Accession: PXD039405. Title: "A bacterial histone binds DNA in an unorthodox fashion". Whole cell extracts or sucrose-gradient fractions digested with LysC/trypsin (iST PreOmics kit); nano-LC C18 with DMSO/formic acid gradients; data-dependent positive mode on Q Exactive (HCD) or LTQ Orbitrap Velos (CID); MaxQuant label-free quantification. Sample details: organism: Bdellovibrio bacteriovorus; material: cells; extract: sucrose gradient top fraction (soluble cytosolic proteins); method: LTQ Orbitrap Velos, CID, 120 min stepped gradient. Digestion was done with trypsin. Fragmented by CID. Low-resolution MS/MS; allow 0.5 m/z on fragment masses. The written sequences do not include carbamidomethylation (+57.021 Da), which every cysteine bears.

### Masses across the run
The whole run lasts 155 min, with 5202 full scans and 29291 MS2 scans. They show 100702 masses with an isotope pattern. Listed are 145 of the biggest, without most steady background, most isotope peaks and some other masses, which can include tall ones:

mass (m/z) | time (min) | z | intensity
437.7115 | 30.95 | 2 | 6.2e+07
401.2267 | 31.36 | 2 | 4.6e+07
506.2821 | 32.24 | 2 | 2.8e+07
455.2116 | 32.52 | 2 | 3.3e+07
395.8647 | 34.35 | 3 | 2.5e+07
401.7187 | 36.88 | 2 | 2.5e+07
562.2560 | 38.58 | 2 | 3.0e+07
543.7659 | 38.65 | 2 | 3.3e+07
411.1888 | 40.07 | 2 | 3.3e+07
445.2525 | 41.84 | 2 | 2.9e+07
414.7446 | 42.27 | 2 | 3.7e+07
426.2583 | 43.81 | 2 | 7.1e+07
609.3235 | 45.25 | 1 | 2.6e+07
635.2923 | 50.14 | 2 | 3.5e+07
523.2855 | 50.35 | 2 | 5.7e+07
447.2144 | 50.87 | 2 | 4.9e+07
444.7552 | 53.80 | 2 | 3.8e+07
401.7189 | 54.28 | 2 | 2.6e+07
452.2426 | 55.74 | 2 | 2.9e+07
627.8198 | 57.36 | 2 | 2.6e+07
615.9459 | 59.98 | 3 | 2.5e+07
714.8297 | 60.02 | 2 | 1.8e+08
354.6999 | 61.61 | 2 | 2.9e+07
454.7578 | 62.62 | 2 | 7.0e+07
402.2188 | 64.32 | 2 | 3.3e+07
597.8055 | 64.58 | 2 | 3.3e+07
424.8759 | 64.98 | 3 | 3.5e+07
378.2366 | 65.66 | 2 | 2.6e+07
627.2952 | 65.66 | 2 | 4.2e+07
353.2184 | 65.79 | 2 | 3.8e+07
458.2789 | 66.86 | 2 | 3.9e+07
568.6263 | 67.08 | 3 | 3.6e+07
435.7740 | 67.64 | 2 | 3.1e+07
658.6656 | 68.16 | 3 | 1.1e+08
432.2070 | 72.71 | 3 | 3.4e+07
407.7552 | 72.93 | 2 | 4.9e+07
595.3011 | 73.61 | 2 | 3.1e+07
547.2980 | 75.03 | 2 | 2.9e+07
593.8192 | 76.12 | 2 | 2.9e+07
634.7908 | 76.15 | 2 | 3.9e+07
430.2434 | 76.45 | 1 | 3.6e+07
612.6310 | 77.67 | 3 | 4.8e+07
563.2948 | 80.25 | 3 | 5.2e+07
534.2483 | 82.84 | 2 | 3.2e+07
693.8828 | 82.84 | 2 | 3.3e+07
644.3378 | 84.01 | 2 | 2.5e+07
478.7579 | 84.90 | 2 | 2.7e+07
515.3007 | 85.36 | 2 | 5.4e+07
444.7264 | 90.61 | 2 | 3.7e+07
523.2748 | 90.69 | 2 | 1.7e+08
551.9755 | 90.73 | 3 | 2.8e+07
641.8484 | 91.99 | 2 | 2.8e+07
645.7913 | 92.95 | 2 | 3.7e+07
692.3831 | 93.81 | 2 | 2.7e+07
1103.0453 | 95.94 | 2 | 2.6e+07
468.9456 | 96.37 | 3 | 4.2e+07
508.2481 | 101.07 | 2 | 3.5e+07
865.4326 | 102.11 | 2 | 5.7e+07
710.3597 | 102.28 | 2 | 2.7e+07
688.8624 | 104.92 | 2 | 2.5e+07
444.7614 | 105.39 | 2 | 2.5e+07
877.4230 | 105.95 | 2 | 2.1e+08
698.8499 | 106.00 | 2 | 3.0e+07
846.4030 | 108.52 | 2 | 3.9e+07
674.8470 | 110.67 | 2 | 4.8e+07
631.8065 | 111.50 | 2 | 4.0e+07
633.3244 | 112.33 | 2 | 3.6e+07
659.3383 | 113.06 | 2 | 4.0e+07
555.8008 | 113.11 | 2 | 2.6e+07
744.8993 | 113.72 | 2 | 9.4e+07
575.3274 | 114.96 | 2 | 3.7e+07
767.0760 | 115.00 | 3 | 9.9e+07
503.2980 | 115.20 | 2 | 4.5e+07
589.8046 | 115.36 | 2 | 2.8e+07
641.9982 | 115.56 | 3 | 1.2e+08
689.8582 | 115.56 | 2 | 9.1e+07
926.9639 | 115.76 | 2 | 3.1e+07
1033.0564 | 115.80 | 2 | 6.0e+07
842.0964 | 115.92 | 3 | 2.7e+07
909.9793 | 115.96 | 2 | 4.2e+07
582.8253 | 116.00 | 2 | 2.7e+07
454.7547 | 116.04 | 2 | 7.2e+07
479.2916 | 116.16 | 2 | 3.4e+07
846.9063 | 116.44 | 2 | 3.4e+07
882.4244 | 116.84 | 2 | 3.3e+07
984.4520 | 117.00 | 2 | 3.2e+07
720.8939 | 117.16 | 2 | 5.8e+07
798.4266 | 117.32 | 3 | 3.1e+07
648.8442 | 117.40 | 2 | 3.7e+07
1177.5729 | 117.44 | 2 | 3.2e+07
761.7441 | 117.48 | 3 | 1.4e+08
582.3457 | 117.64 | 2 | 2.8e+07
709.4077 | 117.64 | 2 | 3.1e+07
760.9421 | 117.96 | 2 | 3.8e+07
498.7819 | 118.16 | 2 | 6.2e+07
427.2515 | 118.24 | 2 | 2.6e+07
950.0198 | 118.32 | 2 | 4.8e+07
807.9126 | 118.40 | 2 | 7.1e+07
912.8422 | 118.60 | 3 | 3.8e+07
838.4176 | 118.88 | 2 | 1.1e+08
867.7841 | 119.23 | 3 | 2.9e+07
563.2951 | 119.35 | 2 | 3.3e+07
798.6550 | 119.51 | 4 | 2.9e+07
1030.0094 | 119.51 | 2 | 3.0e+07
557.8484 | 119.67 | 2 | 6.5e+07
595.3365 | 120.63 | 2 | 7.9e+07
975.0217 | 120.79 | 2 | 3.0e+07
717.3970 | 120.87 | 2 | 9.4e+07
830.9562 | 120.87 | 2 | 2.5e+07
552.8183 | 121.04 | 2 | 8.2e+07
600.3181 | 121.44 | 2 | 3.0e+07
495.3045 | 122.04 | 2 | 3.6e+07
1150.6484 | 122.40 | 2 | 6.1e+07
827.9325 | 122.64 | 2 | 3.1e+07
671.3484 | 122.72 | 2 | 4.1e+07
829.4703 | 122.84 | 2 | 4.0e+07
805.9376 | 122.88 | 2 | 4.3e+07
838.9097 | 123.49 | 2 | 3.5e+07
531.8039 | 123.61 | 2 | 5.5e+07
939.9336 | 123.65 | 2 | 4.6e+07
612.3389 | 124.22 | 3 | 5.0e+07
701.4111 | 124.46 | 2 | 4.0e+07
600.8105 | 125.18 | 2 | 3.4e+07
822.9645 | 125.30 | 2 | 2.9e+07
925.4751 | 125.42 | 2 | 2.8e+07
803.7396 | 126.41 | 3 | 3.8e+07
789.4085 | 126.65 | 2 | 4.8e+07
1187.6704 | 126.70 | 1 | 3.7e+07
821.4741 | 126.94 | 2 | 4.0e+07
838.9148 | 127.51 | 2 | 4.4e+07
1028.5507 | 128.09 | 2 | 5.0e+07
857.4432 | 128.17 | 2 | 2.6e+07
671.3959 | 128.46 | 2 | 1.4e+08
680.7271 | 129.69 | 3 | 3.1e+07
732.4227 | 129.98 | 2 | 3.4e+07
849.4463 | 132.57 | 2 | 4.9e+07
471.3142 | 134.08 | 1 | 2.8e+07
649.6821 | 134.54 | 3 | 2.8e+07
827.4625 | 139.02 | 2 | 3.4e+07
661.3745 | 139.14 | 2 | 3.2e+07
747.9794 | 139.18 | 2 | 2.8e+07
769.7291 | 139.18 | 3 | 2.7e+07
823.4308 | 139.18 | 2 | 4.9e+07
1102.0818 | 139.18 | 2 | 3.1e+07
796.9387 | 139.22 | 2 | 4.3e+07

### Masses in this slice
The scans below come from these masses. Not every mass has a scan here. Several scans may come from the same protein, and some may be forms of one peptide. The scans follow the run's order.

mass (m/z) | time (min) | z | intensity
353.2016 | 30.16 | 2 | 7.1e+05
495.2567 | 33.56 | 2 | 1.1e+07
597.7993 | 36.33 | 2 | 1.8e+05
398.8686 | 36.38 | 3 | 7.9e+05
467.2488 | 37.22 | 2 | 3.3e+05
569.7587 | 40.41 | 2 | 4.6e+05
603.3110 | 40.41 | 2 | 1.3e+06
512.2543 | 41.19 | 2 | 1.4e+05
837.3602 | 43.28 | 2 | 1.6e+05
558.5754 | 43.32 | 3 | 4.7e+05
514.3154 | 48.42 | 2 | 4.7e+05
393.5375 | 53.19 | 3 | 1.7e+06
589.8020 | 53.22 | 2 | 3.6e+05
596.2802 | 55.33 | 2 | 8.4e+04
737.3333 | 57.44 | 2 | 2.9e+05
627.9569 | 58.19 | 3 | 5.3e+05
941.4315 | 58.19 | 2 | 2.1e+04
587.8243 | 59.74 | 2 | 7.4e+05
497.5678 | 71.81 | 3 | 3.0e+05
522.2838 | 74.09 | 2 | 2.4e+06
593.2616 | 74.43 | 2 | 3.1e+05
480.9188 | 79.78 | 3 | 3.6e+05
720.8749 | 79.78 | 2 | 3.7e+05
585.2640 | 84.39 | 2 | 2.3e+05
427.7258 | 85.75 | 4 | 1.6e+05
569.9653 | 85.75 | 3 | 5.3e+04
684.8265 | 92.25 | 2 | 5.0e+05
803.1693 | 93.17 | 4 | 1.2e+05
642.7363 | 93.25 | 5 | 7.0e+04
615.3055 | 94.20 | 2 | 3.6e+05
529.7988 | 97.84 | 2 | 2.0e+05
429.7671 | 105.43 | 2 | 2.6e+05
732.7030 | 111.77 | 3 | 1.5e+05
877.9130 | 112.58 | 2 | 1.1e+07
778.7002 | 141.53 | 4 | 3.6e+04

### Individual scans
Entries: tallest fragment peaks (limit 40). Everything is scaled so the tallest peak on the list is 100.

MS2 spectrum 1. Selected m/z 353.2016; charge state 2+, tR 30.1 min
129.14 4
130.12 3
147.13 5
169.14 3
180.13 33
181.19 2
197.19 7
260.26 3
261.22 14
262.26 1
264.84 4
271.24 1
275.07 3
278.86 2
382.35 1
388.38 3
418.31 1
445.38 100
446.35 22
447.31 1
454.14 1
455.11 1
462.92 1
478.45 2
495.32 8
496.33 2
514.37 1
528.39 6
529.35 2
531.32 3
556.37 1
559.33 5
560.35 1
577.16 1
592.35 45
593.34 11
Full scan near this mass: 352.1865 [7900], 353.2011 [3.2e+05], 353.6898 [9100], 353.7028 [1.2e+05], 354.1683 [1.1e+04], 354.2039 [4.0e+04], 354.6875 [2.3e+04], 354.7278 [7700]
Best hit: IM(ox)GGALK
Reliability: 99%
Assignments: 147.13 is y1; 260.26 is y2; 388.38 is y4; 445.38 is y5; 592.35 is y6; 261.22 is b2; 559.33 is b6; 129.14 is y1-H2O; 531.32 is a6; 560.35 is b6 13C; 593.34 is y6 13C

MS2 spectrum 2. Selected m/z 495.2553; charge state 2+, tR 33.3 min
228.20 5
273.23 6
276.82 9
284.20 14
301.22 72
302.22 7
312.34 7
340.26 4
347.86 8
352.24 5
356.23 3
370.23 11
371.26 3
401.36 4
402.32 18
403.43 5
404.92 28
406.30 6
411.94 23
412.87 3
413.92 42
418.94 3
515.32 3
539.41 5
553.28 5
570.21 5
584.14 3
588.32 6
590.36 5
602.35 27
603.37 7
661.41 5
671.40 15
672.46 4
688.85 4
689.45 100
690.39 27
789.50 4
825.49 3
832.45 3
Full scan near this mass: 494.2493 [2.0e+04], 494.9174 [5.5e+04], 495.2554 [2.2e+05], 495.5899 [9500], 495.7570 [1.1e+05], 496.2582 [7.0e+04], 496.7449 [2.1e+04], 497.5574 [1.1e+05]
Best hit: YHSSLPGTK
Reliability: 99%
Assignments: 402.32 is y4; 515.32 is y5; 602.35 is y6; 689.45 is y7; 413.92 is y8++; 301.22 is b2; 588.32 is b5; 671.40 is y7-H2O; 404.92 is y8-H2O++; 284.20 is b2-NH3; 370.23 is b3-H2O; 825.49 is b8-H2O; 273.23 is a2; 371.26 is b3-H2O 13C; 403.43 is y4 13C; 603.37 is y6 13C; 690.39 is y7 13C

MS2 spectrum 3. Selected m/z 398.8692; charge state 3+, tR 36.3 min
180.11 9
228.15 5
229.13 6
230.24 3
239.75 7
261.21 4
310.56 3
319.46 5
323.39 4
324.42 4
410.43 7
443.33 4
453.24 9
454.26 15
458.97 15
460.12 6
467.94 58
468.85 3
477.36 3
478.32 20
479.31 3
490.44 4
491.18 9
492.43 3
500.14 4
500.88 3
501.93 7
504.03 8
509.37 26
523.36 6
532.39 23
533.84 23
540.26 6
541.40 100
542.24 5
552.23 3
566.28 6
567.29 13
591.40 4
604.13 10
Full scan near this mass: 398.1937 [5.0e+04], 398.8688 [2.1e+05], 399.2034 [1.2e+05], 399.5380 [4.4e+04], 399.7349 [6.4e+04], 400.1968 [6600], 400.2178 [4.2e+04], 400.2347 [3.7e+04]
Best hit: IM(ox)DDLIHHGK
Reliability: 99%
Assignments: 478.32 is y4; 591.40 is y5; 467.94 is y8++; 541.40 is y9++; 261.21 is b2; 491.18 is b4; 604.13 is b5; 458.97 is y8-H2O++; 532.39 is y9-H2O++; 479.31 is y4 13C

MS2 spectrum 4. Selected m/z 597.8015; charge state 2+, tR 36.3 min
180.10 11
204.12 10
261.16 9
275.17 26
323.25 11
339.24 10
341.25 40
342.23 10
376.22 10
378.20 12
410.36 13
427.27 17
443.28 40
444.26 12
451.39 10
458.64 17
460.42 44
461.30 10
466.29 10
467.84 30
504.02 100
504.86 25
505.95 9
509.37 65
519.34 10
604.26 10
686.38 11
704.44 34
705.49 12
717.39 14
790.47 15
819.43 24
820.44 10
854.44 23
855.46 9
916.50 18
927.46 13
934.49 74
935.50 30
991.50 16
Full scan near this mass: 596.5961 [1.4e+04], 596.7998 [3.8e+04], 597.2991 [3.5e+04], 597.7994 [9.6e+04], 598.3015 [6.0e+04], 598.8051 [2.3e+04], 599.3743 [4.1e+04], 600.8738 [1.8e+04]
The same neutral mass as scan 3, at another charge and at about the same time. Shared peaks include that scan's b2, b5 and y8++.
Best hit: IM(ox)DDLIHHGK
Reliability: 99%
Assignments: 204.12 is y2; 341.25 is y3; 704.44 is y6; 819.43 is y7; 410.36 is y7++; 934.49 is y8; 467.84 is y8++; 261.16 is b2; 376.22 is b3; 604.26 is b5; 717.39 is b6; 854.44 is b7; 991.50 is b8; 323.25 is y3-H2O; 916.50 is y8-H2O; 705.49 is y6 13C; 820.44 is y7 13C; 855.46 is b7 13C; 935.50 is y8 13C

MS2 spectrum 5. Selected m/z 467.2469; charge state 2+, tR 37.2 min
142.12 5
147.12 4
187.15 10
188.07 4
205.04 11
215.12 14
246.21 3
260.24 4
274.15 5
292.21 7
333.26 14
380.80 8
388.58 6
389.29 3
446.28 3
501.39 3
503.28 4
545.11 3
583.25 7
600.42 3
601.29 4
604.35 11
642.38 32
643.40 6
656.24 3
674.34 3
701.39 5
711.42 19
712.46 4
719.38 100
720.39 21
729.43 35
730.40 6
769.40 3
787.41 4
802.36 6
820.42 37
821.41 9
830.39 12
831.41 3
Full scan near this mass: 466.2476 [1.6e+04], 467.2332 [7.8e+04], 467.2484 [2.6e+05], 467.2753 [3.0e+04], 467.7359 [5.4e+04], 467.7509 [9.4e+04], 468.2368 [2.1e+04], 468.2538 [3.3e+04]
Best hit: ITDTNEIK
Reliability: 99%
Assignments: 147.12 is y1; 260.24 is y2; 389.29 is y3; 503.28 is y4; 604.35 is y5; 719.38 is y6; 820.42 is y7; 215.12 is b2; 674.34 is b6; 787.41 is b7; 701.39 is y6-H2O; 802.36 is y7-H2O; 656.24 is b6-H2O; 769.40 is b7-H2O; 187.15 is a2; 720.39 is y6 13C; 821.41 is y7 13C

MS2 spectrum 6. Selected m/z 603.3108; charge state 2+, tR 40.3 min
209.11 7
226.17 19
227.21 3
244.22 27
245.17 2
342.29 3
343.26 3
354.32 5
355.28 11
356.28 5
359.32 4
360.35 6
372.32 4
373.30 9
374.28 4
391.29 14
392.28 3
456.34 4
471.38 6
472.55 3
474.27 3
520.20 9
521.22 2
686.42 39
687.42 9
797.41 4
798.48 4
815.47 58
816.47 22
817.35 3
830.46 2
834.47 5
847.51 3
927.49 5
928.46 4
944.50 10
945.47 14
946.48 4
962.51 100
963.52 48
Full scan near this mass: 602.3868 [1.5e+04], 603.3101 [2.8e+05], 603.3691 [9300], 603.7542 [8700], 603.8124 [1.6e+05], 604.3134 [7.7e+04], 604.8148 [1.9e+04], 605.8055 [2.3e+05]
Best hit: DKFETNVQPK
Reliability: 99%
Assignments: 372.32 is y3; 471.38 is y4; 686.42 is y6; 815.47 is y7; 962.51 is y8; 391.29 is b3; 520.20 is b4; 834.47 is b7; 354.32 is y3-H2O; 355.28 is y3-NH3; 797.41 is y7-H2O; 373.30 is b3-H2O; 226.17 is b2-H2O or y2-H2O; 244.22 is y2 or b2; 944.50 is b8-H2O or y8-H2O; 945.47 is b8-NH3 or y8-NH3; 392.28 is b3 13C; 521.22 is b4 13C; 687.42 is y6 13C; 963.52 is y8 13C

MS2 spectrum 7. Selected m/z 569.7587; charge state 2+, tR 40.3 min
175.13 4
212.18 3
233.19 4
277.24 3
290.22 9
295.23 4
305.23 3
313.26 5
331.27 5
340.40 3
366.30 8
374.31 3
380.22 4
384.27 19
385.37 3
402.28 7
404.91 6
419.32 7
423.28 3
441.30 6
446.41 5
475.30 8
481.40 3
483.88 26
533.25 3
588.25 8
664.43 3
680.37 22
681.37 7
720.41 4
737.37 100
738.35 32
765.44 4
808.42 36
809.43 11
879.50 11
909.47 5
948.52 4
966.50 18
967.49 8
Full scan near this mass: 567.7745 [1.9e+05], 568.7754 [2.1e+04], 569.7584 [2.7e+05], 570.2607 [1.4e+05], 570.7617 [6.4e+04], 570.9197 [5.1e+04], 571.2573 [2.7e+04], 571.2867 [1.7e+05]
Best hit: ATGTAGFNEDR
Reliability: 99%
Assignments: 175.13 is y1; 290.22 is y2; 419.32 is y3; 533.25 is y4; 680.37 is y5; 737.37 is y6; 808.42 is y7; 404.91 is y7++; 909.47 is y8; 966.50 is y9; 483.88 is y9++; 331.27 is b4; 402.28 is b5; 720.41 is b8; 948.52 is y9-H2O; 212.18 is b3-H2O; 313.26 is b4-H2O; 384.27 is b5-H2O; 441.30 is b6-H2O; 588.25 is b7-H2O; 374.31 is a5; 385.37 is b5-H2O 13C; 681.37 is y5 13C; 738.35 is y6 13C; 809.43 is y7 13C; 967.49 is y9 13C

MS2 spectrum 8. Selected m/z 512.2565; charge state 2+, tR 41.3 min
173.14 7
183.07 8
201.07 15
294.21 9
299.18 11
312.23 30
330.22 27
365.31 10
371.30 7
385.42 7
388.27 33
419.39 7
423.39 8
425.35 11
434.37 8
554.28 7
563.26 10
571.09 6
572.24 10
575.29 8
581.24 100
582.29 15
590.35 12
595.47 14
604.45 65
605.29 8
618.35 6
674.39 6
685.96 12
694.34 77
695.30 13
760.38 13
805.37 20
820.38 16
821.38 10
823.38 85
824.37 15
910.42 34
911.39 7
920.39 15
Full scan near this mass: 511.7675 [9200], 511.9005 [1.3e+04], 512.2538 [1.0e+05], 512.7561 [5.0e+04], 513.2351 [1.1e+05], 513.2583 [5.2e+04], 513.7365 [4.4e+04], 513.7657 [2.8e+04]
Best hit: LSEIESAM(ox)K
Reliability: 99%
Assignments: 294.21 is y2; 365.31 is y3; 581.24 is y5; 694.34 is y6; 823.38 is y7; 910.42 is y8; 201.07 is b2; 330.22 is b3; 572.24 is b5; 563.26 is y5-H2O; 805.37 is y7-H2O; 183.07 is b2-H2O; 312.23 is b3-H2O; 554.28 is b5-H2O; 173.14 is a2; 582.29 is y5 13C; 695.30 is y6 13C; 824.37 is y7 13C; 911.39 is y8 13C

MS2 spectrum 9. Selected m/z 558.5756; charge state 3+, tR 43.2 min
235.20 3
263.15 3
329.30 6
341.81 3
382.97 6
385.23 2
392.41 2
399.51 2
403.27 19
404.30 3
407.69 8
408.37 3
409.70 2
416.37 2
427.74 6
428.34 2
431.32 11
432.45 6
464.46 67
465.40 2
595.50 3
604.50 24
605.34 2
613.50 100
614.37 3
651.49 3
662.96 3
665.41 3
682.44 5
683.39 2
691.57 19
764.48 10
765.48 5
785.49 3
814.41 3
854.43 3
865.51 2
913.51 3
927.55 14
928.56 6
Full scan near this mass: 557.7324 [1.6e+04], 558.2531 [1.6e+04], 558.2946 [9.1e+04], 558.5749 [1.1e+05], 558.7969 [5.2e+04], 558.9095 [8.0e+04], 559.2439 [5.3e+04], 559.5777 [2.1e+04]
Best hit: EYGVEGNAGDSHEGPR
Reliability: 99%
Assignments: 329.30 is y3; 595.50 is y5; 682.44 is y6; 854.43 is y8; 427.74 is y8++; 613.50 is y12++; 662.96 is y13++; 691.57 is y14++; 604.50 is y12-H2O++; 403.27 is y12-H2O+++; 431.32 is b4-H2O; 683.39 is y6 13C

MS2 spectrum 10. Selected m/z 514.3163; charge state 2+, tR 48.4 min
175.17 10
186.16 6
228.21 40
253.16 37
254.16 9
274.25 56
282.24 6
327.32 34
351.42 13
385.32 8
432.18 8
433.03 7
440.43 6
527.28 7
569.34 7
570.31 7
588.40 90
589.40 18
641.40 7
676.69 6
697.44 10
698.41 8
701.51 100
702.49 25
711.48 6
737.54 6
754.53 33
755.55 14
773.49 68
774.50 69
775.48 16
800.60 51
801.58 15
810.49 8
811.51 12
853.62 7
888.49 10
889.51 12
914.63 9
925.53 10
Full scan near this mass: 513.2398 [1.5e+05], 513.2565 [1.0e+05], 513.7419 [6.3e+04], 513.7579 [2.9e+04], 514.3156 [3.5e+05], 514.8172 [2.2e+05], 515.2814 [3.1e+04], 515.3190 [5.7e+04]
Best hit: not identified

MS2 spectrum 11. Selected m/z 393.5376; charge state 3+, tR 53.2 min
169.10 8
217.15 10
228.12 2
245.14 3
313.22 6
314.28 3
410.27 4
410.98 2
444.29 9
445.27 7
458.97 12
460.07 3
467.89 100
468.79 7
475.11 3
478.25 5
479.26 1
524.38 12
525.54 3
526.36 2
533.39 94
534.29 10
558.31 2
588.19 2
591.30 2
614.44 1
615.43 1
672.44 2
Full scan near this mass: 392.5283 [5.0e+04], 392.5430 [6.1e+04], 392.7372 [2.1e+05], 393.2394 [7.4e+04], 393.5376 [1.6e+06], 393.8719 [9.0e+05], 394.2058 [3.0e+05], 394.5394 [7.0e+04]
Against scan 3, this peptide measures about 15.99 Da lighter. The peaks in common include that scan's y4, y5 and y8++. Shifted by that mass, divided by the ion's charge: that scan's b2 to 245.14, b4 to 475.11, b5 to 588.19, y9++ to 533.39.
Best hit: IMDDLIHHGK
Reliability: 99%
Assignments: 478.25 is y4; 591.30 is y5; 410.27 is y7++; 467.89 is y8++; 533.39 is y9++; 245.14 is b2; 475.11 is b4; 588.19 is b5; 458.97 is y8-H2O++; 524.38 is y9-H2O++; 217.15 is a2; 479.26 is y4 13C

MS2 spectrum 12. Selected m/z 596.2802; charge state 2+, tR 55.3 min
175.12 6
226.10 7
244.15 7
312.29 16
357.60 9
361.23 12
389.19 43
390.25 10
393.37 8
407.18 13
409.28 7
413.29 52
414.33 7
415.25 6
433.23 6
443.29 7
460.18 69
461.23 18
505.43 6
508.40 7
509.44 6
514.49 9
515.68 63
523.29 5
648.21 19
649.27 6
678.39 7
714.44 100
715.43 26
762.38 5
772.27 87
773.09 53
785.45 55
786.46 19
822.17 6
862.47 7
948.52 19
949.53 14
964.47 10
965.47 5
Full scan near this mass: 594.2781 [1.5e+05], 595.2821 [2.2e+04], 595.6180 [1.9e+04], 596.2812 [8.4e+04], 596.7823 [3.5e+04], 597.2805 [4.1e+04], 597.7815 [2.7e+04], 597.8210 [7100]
Best hit: ENYAMGLTHR
Reliability: 99%
Assignments: 175.12 is y1; 312.29 is y2; 413.29 is y3; 714.44 is y6; 357.60 is y6++; 785.45 is y7; 393.37 is y7++; 948.52 is y8; 244.15 is b2; 407.18 is b3; 508.40 is y4-H2O; 226.10 is b2-H2O; 389.19 is b3-H2O; 460.18 is b4-H2O; 648.21 is b6-H2O; 762.38 is b7-NH3; 862.47 is b8-H2O; 414.33 is y3 13C; 715.43 is y6 13C; 786.46 is y7 13C; 949.53 is y8 13C

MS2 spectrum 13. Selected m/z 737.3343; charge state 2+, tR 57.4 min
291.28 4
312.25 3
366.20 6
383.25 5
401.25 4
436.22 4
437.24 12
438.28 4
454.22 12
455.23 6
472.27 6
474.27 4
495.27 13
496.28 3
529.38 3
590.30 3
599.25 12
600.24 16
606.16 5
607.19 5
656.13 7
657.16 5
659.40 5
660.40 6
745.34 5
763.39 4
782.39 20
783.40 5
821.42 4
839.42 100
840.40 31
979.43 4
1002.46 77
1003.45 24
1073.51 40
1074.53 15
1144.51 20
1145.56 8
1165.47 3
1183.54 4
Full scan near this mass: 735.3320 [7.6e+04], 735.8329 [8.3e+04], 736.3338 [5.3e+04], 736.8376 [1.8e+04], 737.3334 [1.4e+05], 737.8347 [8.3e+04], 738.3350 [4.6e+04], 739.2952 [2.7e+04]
Best hit: GSGQAAYGASEGFGSK
Reliability: 99%
Assignments: 291.28 is y3; 438.28 is y4; 495.27 is y5; 782.39 is y8; 839.42 is y9; 1002.46 is y10; 1073.51 is y11; 1144.51 is y12; 401.25 is b5; 472.27 is b6; 763.39 is b9; 979.43 is b11; 1183.54 is b13; 821.42 is y9-H2O; 312.25 is b4-H2O; 383.25 is b5-H2O; 454.22 is b6-H2O; 745.34 is b9-H2O; 1165.47 is b13-H2O; 496.28 is y5 13C; 783.40 is y8 13C; 840.40 is y9 13C; 1003.45 is y10 13C; 1074.53 is y11 13C; 1145.56 is y12 13C

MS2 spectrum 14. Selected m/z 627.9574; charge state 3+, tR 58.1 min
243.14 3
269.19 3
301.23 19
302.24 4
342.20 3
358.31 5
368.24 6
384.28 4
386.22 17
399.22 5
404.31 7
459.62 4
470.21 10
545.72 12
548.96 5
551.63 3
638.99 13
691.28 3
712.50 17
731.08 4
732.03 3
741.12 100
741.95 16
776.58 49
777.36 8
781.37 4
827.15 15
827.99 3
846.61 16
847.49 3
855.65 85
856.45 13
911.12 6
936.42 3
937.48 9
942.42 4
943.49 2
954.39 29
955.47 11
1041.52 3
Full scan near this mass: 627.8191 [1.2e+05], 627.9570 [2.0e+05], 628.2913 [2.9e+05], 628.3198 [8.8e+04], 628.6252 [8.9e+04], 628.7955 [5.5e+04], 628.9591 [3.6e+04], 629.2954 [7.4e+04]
Best hit: ATGTAGFNEDRAGDDLGSK
Reliability: 90%
Assignments: 404.31 is y4; 691.28 is y7; 459.62 is y9++; 638.99 is y12++; 712.50 is y13++; 741.12 is y14++; 776.58 is y15++; 827.15 is y16++; 855.65 is y17++; 386.22 is y4-H2O; 545.72 is y16-H2O+++; 846.61 is y17-H2O++; 384.28 is b5-H2O

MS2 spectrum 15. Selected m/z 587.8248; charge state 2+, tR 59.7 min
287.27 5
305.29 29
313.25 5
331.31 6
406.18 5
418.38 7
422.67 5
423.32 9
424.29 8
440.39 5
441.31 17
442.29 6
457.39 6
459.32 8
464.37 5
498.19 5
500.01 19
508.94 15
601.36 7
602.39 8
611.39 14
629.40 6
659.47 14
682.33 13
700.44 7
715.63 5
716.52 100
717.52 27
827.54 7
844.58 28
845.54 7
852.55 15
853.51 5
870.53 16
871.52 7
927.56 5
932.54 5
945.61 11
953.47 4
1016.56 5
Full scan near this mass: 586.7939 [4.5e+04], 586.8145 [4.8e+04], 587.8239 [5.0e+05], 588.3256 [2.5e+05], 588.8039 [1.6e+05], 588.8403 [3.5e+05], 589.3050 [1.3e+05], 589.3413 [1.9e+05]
Best hit: GTATQGIAGIGTK
Reliability: 99%
Assignments: 305.29 is y3; 418.38 is y4; 659.47 is y7; 716.52 is y8; 844.58 is y9; 945.61 is y10; 508.94 is y11++; 331.31 is b4; 459.32 is b5; 629.40 is b7; 700.44 is b8; 870.53 is b10; 927.56 is b11; 287.27 is y3-H2O; 457.39 is y5-H2O; 827.54 is y9-NH3; 500.01 is y11-H2O++; 313.25 is b4-H2O; 441.31 is b5-H2O; 611.39 is b7-H2O; 852.55 is b10-H2O; 717.52 is y8 13C; 845.54 is y9 13C; 871.52 is b10 13C

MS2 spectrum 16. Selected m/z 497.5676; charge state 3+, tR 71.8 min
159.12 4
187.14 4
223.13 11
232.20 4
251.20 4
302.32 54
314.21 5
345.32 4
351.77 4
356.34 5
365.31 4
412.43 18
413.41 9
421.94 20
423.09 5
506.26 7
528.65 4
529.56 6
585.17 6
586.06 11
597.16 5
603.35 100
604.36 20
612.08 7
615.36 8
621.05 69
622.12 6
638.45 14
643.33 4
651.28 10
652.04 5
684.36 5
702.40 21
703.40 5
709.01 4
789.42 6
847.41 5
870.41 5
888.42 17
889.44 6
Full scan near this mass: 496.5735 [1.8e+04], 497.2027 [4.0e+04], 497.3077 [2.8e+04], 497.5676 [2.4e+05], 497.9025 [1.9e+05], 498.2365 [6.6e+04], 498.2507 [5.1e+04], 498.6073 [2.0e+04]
Best hit: SYNHLSWPETEK
Reliability: 99%
Assignments: 506.26 is y4; 603.35 is y5; 302.32 is y5++; 789.42 is y6; 621.05 is y10++; 251.20 is b2; 365.31 is b3; 615.36 is b5; 351.77 is b6++; 888.42 is b7; 684.36 is b6-H2O; 870.41 is b7-H2O; 223.13 is a2; 702.40 is b6 or y11++; 159.12 is imm(W); 604.36 is y5 13C; 889.44 is b7 13C

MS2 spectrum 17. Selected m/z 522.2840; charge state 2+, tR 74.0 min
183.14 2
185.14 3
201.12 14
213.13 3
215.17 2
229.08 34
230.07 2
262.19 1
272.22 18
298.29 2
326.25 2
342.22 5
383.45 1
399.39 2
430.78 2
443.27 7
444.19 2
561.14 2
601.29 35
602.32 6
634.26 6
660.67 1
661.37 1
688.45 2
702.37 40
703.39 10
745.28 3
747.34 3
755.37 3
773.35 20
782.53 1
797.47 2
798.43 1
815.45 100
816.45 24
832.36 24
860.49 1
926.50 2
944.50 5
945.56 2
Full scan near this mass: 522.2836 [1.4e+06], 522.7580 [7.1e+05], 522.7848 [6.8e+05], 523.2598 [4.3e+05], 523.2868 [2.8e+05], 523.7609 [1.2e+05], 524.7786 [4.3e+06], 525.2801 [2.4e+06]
Best hit: VEITPEIDK
Reliability: 99%
Assignments: 262.19 is y2; 601.29 is y5; 702.37 is y6; 815.45 is y7; 944.50 is y8; 229.08 is b2; 342.22 is b3; 443.27 is b4; 797.47 is y7-H2O; 926.50 is y8-H2O; 201.12 is a2; 444.19 is b4 13C; 602.32 is y5 13C; 703.39 is y6 13C; 816.45 is y7 13C; 945.56 is y8 13C

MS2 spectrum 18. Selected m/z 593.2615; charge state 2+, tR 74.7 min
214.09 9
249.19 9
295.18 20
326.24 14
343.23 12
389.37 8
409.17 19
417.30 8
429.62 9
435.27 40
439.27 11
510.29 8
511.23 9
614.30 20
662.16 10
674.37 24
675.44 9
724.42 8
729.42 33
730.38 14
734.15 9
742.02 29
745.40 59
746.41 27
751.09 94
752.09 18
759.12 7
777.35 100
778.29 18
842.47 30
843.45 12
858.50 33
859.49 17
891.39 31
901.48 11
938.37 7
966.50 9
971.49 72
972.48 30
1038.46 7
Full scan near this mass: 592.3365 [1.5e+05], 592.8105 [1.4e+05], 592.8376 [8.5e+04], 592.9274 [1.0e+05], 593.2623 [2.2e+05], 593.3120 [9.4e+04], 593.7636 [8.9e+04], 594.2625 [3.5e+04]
Best hit: M(ox)FNPNMPYR
Reliability: 98%
Assignments: 435.27 is y3; 777.35 is y6; 389.37 is y6++; 891.39 is y7; 1038.46 is y8; 295.18 is b2; 409.17 is b3; 417.30 is y3-H2O; 778.29 is y6 13C

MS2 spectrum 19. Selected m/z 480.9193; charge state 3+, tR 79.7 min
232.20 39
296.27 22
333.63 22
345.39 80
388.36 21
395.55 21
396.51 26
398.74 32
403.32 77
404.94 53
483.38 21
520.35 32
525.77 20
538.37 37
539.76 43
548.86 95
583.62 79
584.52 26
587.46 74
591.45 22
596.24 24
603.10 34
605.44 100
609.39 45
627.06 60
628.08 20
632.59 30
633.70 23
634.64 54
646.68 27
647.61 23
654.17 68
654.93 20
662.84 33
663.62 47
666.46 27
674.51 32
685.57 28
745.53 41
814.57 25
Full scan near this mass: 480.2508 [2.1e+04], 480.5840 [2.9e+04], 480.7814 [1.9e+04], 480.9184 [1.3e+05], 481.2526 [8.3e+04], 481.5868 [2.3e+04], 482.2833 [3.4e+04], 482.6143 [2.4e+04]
Best hit: HADLTAGTSELIGR
Reliability: 99%
Assignments: 232.20 is y2; 345.39 is y3; 587.46 is y5; 674.51 is y6; 388.36 is y7++; 538.37 is b5; 609.39 is b6; 666.46 is b7; 333.63 is b7++; 548.86 is b11++; 605.44 is b12++; 814.57 is y8-H2O; 520.35 is b5-H2O; 591.45 is b6-H2O; 483.38 is b10-H2O++; 296.27 is a3

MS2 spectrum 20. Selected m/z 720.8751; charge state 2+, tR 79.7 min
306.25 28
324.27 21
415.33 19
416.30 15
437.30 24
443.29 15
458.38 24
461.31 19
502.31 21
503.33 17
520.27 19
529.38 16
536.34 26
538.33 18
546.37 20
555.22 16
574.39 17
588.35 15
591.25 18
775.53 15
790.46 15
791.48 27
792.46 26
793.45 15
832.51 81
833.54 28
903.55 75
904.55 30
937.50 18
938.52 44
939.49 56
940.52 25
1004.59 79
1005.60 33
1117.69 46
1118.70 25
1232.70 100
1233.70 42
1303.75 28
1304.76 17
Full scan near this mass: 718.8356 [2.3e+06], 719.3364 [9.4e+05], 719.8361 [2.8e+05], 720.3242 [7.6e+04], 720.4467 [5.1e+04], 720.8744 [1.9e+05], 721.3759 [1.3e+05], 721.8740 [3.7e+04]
Best hit: HADLTAGTSELIGR
Reliability: 99%
Assignments: 458.38 is y4; 775.53 is y7; 832.51 is y8; 903.55 is y9; 1004.59 is y10; 1117.69 is y11; 1232.70 is y12; 1303.75 is y13; 324.27 is b3; 437.30 is b4; 538.33 is b5; 443.29 is y9-H2O++; 306.25 is b3-H2O; 520.27 is b5-H2O; 591.25 is b6-H2O; 833.54 is y8 13C; 904.55 is y9 13C; 1005.60 is y10 13C; 1118.70 is y11 13C; 1233.70 is y12 13C; 1304.76 is y13 13C

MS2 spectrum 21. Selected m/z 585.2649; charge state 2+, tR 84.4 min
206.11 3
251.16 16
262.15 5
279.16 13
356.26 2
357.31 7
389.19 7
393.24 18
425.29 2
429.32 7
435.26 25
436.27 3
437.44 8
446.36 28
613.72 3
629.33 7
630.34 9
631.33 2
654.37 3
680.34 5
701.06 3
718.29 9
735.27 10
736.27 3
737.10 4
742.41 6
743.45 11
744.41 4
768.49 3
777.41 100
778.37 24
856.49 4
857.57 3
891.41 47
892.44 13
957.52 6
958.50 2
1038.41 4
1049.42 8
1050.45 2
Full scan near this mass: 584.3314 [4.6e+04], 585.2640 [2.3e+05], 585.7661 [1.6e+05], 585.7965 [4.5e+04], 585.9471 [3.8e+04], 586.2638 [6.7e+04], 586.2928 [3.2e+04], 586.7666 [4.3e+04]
Compared with scan 18, this peptide measures about 15.99 Da lighter. Recurring here: scan 18's y3, y6, y6++, y7 and y8. Shifted by that mass: scan 18's b2 to 279.16, b3 to 393.24.
Best hit: MFNPNMPYR
Reliability: 99%
Assignments: 435.26 is y3; 680.34 is y5; 777.41 is y6; 389.19 is y6++; 891.41 is y7; 446.36 is y7++; 1038.41 is y8; 279.16 is b2; 393.24 is b3; 735.27 is b6; 262.15 is b2-NH3; 718.29 is b6-NH3; 251.16 is a2; 436.27 is y3 13C; 736.27 is b6 13C; 778.37 is y6 13C; 892.44 is y7 13C

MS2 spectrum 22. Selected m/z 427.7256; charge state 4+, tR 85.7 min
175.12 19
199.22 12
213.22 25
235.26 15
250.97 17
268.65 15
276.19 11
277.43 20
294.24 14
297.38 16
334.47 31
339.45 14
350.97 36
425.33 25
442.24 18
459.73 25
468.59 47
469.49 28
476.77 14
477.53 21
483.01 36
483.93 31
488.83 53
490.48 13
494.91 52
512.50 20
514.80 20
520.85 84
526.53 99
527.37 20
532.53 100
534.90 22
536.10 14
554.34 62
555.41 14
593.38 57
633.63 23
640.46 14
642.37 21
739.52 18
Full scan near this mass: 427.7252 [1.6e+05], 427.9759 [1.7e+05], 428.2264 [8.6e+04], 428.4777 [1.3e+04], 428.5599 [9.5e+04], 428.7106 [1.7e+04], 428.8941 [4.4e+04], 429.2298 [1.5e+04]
Best hit: ILHFEDQTGLEIHR
Reliability: 99%
Assignments: 175.12 is y1; 425.33 is y3; 213.22 is y3++; 554.34 is y4; 334.47 is y5++; 276.19 is y7+++; 477.53 is y8++; 534.90 is y9++; 494.91 is y12+++; 532.53 is y13+++; 640.46 is b5; 442.24 is b7++; 642.37 is b11++; 294.24 is y2-H2O; 199.22 is a2; 555.41 is y4 13C

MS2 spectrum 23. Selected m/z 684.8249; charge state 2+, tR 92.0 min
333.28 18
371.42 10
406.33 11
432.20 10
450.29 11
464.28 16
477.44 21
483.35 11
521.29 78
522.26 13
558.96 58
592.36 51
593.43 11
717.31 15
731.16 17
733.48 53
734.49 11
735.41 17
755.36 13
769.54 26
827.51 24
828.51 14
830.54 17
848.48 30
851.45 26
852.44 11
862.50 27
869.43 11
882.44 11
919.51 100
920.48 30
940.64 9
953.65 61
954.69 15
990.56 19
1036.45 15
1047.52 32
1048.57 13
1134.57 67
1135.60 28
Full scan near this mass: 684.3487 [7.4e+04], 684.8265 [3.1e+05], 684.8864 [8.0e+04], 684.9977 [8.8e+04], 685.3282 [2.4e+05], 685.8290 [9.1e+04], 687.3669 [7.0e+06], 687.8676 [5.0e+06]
Best hit: AYSGAGEVLGMADK
Reliability: 99%
Assignments: 333.28 is y3; 464.28 is y4; 521.29 is y5; 733.48 is y7; 862.50 is y8; 919.51 is y9; 990.56 is y10; 1047.52 is y11; 1134.57 is y12; 450.29 is b5; 735.41 is b8; 848.48 is b9; 1036.45 is b11; 558.96 is y12-H2O++; 432.20 is b5-H2O; 717.31 is b8-H2O; 830.54 is b9-H2O; 522.26 is y5 13C; 734.49 is y7 13C; 920.48 is y9 13C; 1048.57 is y11 13C; 1135.60 is y12 13C

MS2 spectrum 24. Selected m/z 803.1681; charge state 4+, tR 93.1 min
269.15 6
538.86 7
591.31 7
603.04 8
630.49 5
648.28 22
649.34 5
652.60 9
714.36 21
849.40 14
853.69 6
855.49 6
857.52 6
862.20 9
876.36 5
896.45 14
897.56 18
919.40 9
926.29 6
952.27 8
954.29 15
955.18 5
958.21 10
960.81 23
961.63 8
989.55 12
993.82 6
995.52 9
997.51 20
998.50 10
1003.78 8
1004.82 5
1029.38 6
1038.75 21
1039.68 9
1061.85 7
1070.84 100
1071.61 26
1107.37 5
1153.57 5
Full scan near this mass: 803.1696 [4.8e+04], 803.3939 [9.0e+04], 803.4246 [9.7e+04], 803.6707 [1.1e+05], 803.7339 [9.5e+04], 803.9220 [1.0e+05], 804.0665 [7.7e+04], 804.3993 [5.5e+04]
Best hit: NIQVNHEVAAQVIAHPVVHGVTFTGSSQGGR
Reliability: 90%
Assignments: 591.31 is y6; 648.28 is y7; 896.45 is y9; 997.51 is y10; 1153.57 is y12; 862.20 is y17++; 897.56 is y18++; 954.29 is y19++; 1003.78 is y20++; 919.40 is y27+++; 538.86 is b10++; 603.04 is b11++; 652.60 is b12++; 960.81 is b18++; 1029.38 is b19++; 1107.37 is b21++; 649.34 is y7 13C; 998.50 is y10 13C

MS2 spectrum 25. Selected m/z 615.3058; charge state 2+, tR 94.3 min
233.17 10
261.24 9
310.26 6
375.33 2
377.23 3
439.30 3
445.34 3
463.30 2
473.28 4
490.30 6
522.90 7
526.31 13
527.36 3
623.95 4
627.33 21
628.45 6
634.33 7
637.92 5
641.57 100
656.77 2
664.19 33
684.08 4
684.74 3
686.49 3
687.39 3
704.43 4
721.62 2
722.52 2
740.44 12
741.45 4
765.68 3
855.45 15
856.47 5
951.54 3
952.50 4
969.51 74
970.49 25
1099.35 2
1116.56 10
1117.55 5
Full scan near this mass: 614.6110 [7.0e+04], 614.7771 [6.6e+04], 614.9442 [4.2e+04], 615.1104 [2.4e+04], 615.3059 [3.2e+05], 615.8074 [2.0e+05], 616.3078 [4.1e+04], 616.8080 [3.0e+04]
Best hit: IFNDLTSEYK
Reliability: 99%
Assignments: 310.26 is y2; 439.30 is y3; 526.31 is y4; 627.33 is y5; 740.44 is y6; 855.45 is y7; 969.51 is y8; 1116.56 is y9; 261.24 is b2; 375.33 is b3; 490.30 is b4; 704.43 is b6; 951.54 is y8-H2O; 952.50 is y8-NH3; 473.28 is b4-NH3; 686.49 is b6-H2O; 233.17 is a2; 527.36 is y4 13C; 628.45 is y5 13C; 741.45 is y6 13C; 856.47 is y7 13C; 970.49 is y8 13C; 1117.55 is y9 13C

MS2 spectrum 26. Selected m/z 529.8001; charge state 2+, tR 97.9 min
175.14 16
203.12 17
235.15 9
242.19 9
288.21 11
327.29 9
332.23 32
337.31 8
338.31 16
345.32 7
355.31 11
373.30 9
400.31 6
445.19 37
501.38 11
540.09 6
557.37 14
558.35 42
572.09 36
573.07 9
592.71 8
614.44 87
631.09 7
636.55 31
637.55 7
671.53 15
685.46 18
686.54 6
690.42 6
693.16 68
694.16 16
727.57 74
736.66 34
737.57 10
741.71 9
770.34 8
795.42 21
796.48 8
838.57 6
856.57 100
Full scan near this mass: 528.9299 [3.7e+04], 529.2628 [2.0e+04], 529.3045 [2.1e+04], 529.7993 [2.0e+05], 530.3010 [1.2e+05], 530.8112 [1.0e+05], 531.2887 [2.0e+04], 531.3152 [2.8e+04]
Best hit: AMEILPGSLK
Reliability: 90%
Assignments: 501.38 is y5; 614.44 is y6; 727.57 is y7; 856.57 is y8; 203.12 is b2; 332.23 is b3; 445.19 is b4; 558.35 is b5; 242.19 is y2-H2O; 355.31 is y7-H2O++; 838.57 is y8-H2O; 175.14 is a2

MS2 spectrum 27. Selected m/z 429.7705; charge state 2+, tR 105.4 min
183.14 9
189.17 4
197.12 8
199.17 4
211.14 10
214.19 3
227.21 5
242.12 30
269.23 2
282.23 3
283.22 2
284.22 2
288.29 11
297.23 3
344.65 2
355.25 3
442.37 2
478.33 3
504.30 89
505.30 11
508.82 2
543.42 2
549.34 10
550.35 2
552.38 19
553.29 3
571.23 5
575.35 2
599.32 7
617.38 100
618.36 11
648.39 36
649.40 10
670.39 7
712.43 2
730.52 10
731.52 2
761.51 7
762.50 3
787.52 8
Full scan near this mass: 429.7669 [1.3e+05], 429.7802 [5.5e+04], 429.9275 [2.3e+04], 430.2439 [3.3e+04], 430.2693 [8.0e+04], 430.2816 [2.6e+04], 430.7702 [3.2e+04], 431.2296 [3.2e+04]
Best hit: KILITDR
Reliability: 50%
Assignments: 504.30 is y4; 617.38 is y5; 730.52 is y6; 242.12 is b2; 355.25 is b3; 599.32 is y5-H2O; 712.43 is y6-H2O; 552.38 is b5-NH3; 214.19 is a2; 505.30 is y4 13C; 553.29 is b5-NH3 13C; 618.36 is y5 13C; 731.52 is y6 13C

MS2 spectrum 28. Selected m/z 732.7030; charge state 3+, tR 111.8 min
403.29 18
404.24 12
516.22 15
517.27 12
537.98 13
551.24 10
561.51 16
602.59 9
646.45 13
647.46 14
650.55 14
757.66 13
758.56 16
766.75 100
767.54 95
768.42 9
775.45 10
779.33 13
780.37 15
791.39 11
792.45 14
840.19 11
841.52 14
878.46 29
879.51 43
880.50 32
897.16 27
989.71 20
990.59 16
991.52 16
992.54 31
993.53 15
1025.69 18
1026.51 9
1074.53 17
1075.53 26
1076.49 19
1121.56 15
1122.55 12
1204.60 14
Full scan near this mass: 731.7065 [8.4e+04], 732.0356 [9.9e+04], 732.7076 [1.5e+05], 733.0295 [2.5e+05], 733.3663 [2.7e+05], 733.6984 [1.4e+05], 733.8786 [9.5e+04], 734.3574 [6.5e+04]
Best hit: no peptide assigned

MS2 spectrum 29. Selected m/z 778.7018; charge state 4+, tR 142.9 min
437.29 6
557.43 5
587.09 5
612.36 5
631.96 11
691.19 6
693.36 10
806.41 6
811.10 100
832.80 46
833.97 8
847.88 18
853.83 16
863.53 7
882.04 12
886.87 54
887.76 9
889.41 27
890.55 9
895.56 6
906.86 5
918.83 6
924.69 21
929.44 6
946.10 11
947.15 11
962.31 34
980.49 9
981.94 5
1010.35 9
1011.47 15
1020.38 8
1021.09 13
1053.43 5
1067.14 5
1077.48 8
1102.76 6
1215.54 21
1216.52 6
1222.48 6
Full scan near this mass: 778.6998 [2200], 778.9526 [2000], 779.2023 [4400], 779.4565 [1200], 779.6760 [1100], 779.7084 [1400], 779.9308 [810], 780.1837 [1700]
Best hit: unassigned

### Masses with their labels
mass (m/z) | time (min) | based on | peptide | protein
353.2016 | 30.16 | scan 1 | IM(ox)GGALK | Potassium voltage-gated channel, shaker-related subfamily, beta member (Q6MHN8)
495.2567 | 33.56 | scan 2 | YHSSLPGTK | xdhA
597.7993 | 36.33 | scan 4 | IM(ox)DDLIHHGK | Potassium voltage-gated channel, shaker-related subfamily, beta member (Q6MHN8)
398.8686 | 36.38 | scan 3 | IM(ox)DDLIHHGK | Potassium voltage-gated channel, shaker-related subfamily, beta member (Q6MHN8)
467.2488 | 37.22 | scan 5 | ITDTNEIK | xdhA
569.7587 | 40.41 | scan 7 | ATGTAGFNEDR | Hypothetical abductin-like protein (Q6MPL5)
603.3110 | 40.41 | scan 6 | DKFETNVQPK | Potassium voltage-gated channel, shaker-related subfamily, beta member (Q6MHN8)
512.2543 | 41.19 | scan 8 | LSEIESAM(ox)K | xdhA
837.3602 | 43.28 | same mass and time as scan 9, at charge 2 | EYGVEGNAGDSHEGPR | Predicted Zn-dependent protease (Q6MPY9)
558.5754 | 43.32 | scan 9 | EYGVEGNAGDSHEGPR | Predicted Zn-dependent protease (Q6MPY9)
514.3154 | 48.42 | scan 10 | unknown | -
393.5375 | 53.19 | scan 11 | IMDDLIHHGK | Potassium voltage-gated channel, shaker-related subfamily, beta member (Q6MHN8)
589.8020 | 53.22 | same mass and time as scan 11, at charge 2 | IMDDLIHHGK | Potassium voltage-gated channel, shaker-related subfamily, beta member (Q6MHN8)
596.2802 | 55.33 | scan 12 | ENYAMGLTHR | Predicted Zn-dependent protease (Q6MPY9)
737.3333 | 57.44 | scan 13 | GSGQAAYGASEGFGSK | Hypothetical abductin-like protein (Q6MPL5)
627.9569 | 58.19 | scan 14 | ATGTAGFNEDRAGDDLGSK | Hypothetical abductin-like protein (Q6MPL5)
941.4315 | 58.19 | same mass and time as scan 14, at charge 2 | ATGTAGFNEDRAGDDLGSK | Hypothetical abductin-like protein (Q6MPL5)
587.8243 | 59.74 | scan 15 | GTATQGIAGIGTK | Hypothetical abductin-like protein (Q6MPL5)
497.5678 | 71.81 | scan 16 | SYNHLSWPETEK | gabD
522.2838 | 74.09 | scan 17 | VEITPEIDK | Potassium voltage-gated channel, shaker-related subfamily, beta member (Q6MHN8)
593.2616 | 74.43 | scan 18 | M(ox)FNPNMPYR | Potassium voltage-gated channel, shaker-related subfamily, beta member (Q6MHN8)
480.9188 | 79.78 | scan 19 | HADLTAGTSELIGR | gabD
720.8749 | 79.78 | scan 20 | HADLTAGTSELIGR | gabD
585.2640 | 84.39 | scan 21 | MFNPNMPYR | Potassium voltage-gated channel, shaker-related subfamily, beta member (Q6MHN8)
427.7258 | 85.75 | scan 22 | ILHFEDQTGLEIHR | nadB
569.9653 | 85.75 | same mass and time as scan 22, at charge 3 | ILHFEDQTGLEIHR | nadB
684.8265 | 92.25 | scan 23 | AYSGAGEVLGMADK | Hypothetical abductin-like protein (Q6MPL5)
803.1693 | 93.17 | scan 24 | NIQVNHEVAAQVIAHPVVHGVTFTGSSQGGR | gabD
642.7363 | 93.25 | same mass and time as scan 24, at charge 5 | NIQVNHEVAAQVIAHPVVHGVTFTGSSQGGR | gabD
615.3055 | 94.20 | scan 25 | IFNDLTSEYK | gabD
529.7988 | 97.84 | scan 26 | AMEILPGSLK | Predicted Zn-dependent protease (Q6MPY9)
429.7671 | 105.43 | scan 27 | KILITDR (uncertain) | -
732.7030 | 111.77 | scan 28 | unknown | -
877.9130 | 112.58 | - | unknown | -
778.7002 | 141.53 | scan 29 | unknown | -

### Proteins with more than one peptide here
- Scans 1, 3, 4, 6, 11, 17, 18 and 21: 5 peptides of Potassium voltage-gated channel, shaker-related subfamily, beta member (Bd3502, Q6MHN8). These scans cover residues 1-9, 68-74, 141-150, 192-201 and 302-310 of its 318 residues.
- Scans 2, 5 and 8: 3 peptides of Xanthine dehydrogenase (xdhA, Q6MJY3). These scans cover residues 36-44, 255-262 and 423-431 of its 487 residues.
- Scans 7, 13, 14, 15 and 23: 5 peptides of Hypothetical abductin-like protein (Bd0834, Q6MPL5). These scans cover residues 518-550, 560-572 and 575-590 of its 707 residues.
- Scans 9, 12 and 26: 3 peptides of Predicted Zn-dependent protease (Bd0699, Q6MPY9). These scans cover residues 292-301 and 333-358 of its 463 residues.
- Scans 16, 19, 20, 24 and 25: 4 peptides of Succinate-semialdehyde dehydrogenase (NADP+) (gabD, Q6MLS9). These scans cover residues 17-28, 157-180 and 184-214 of its 449 residues.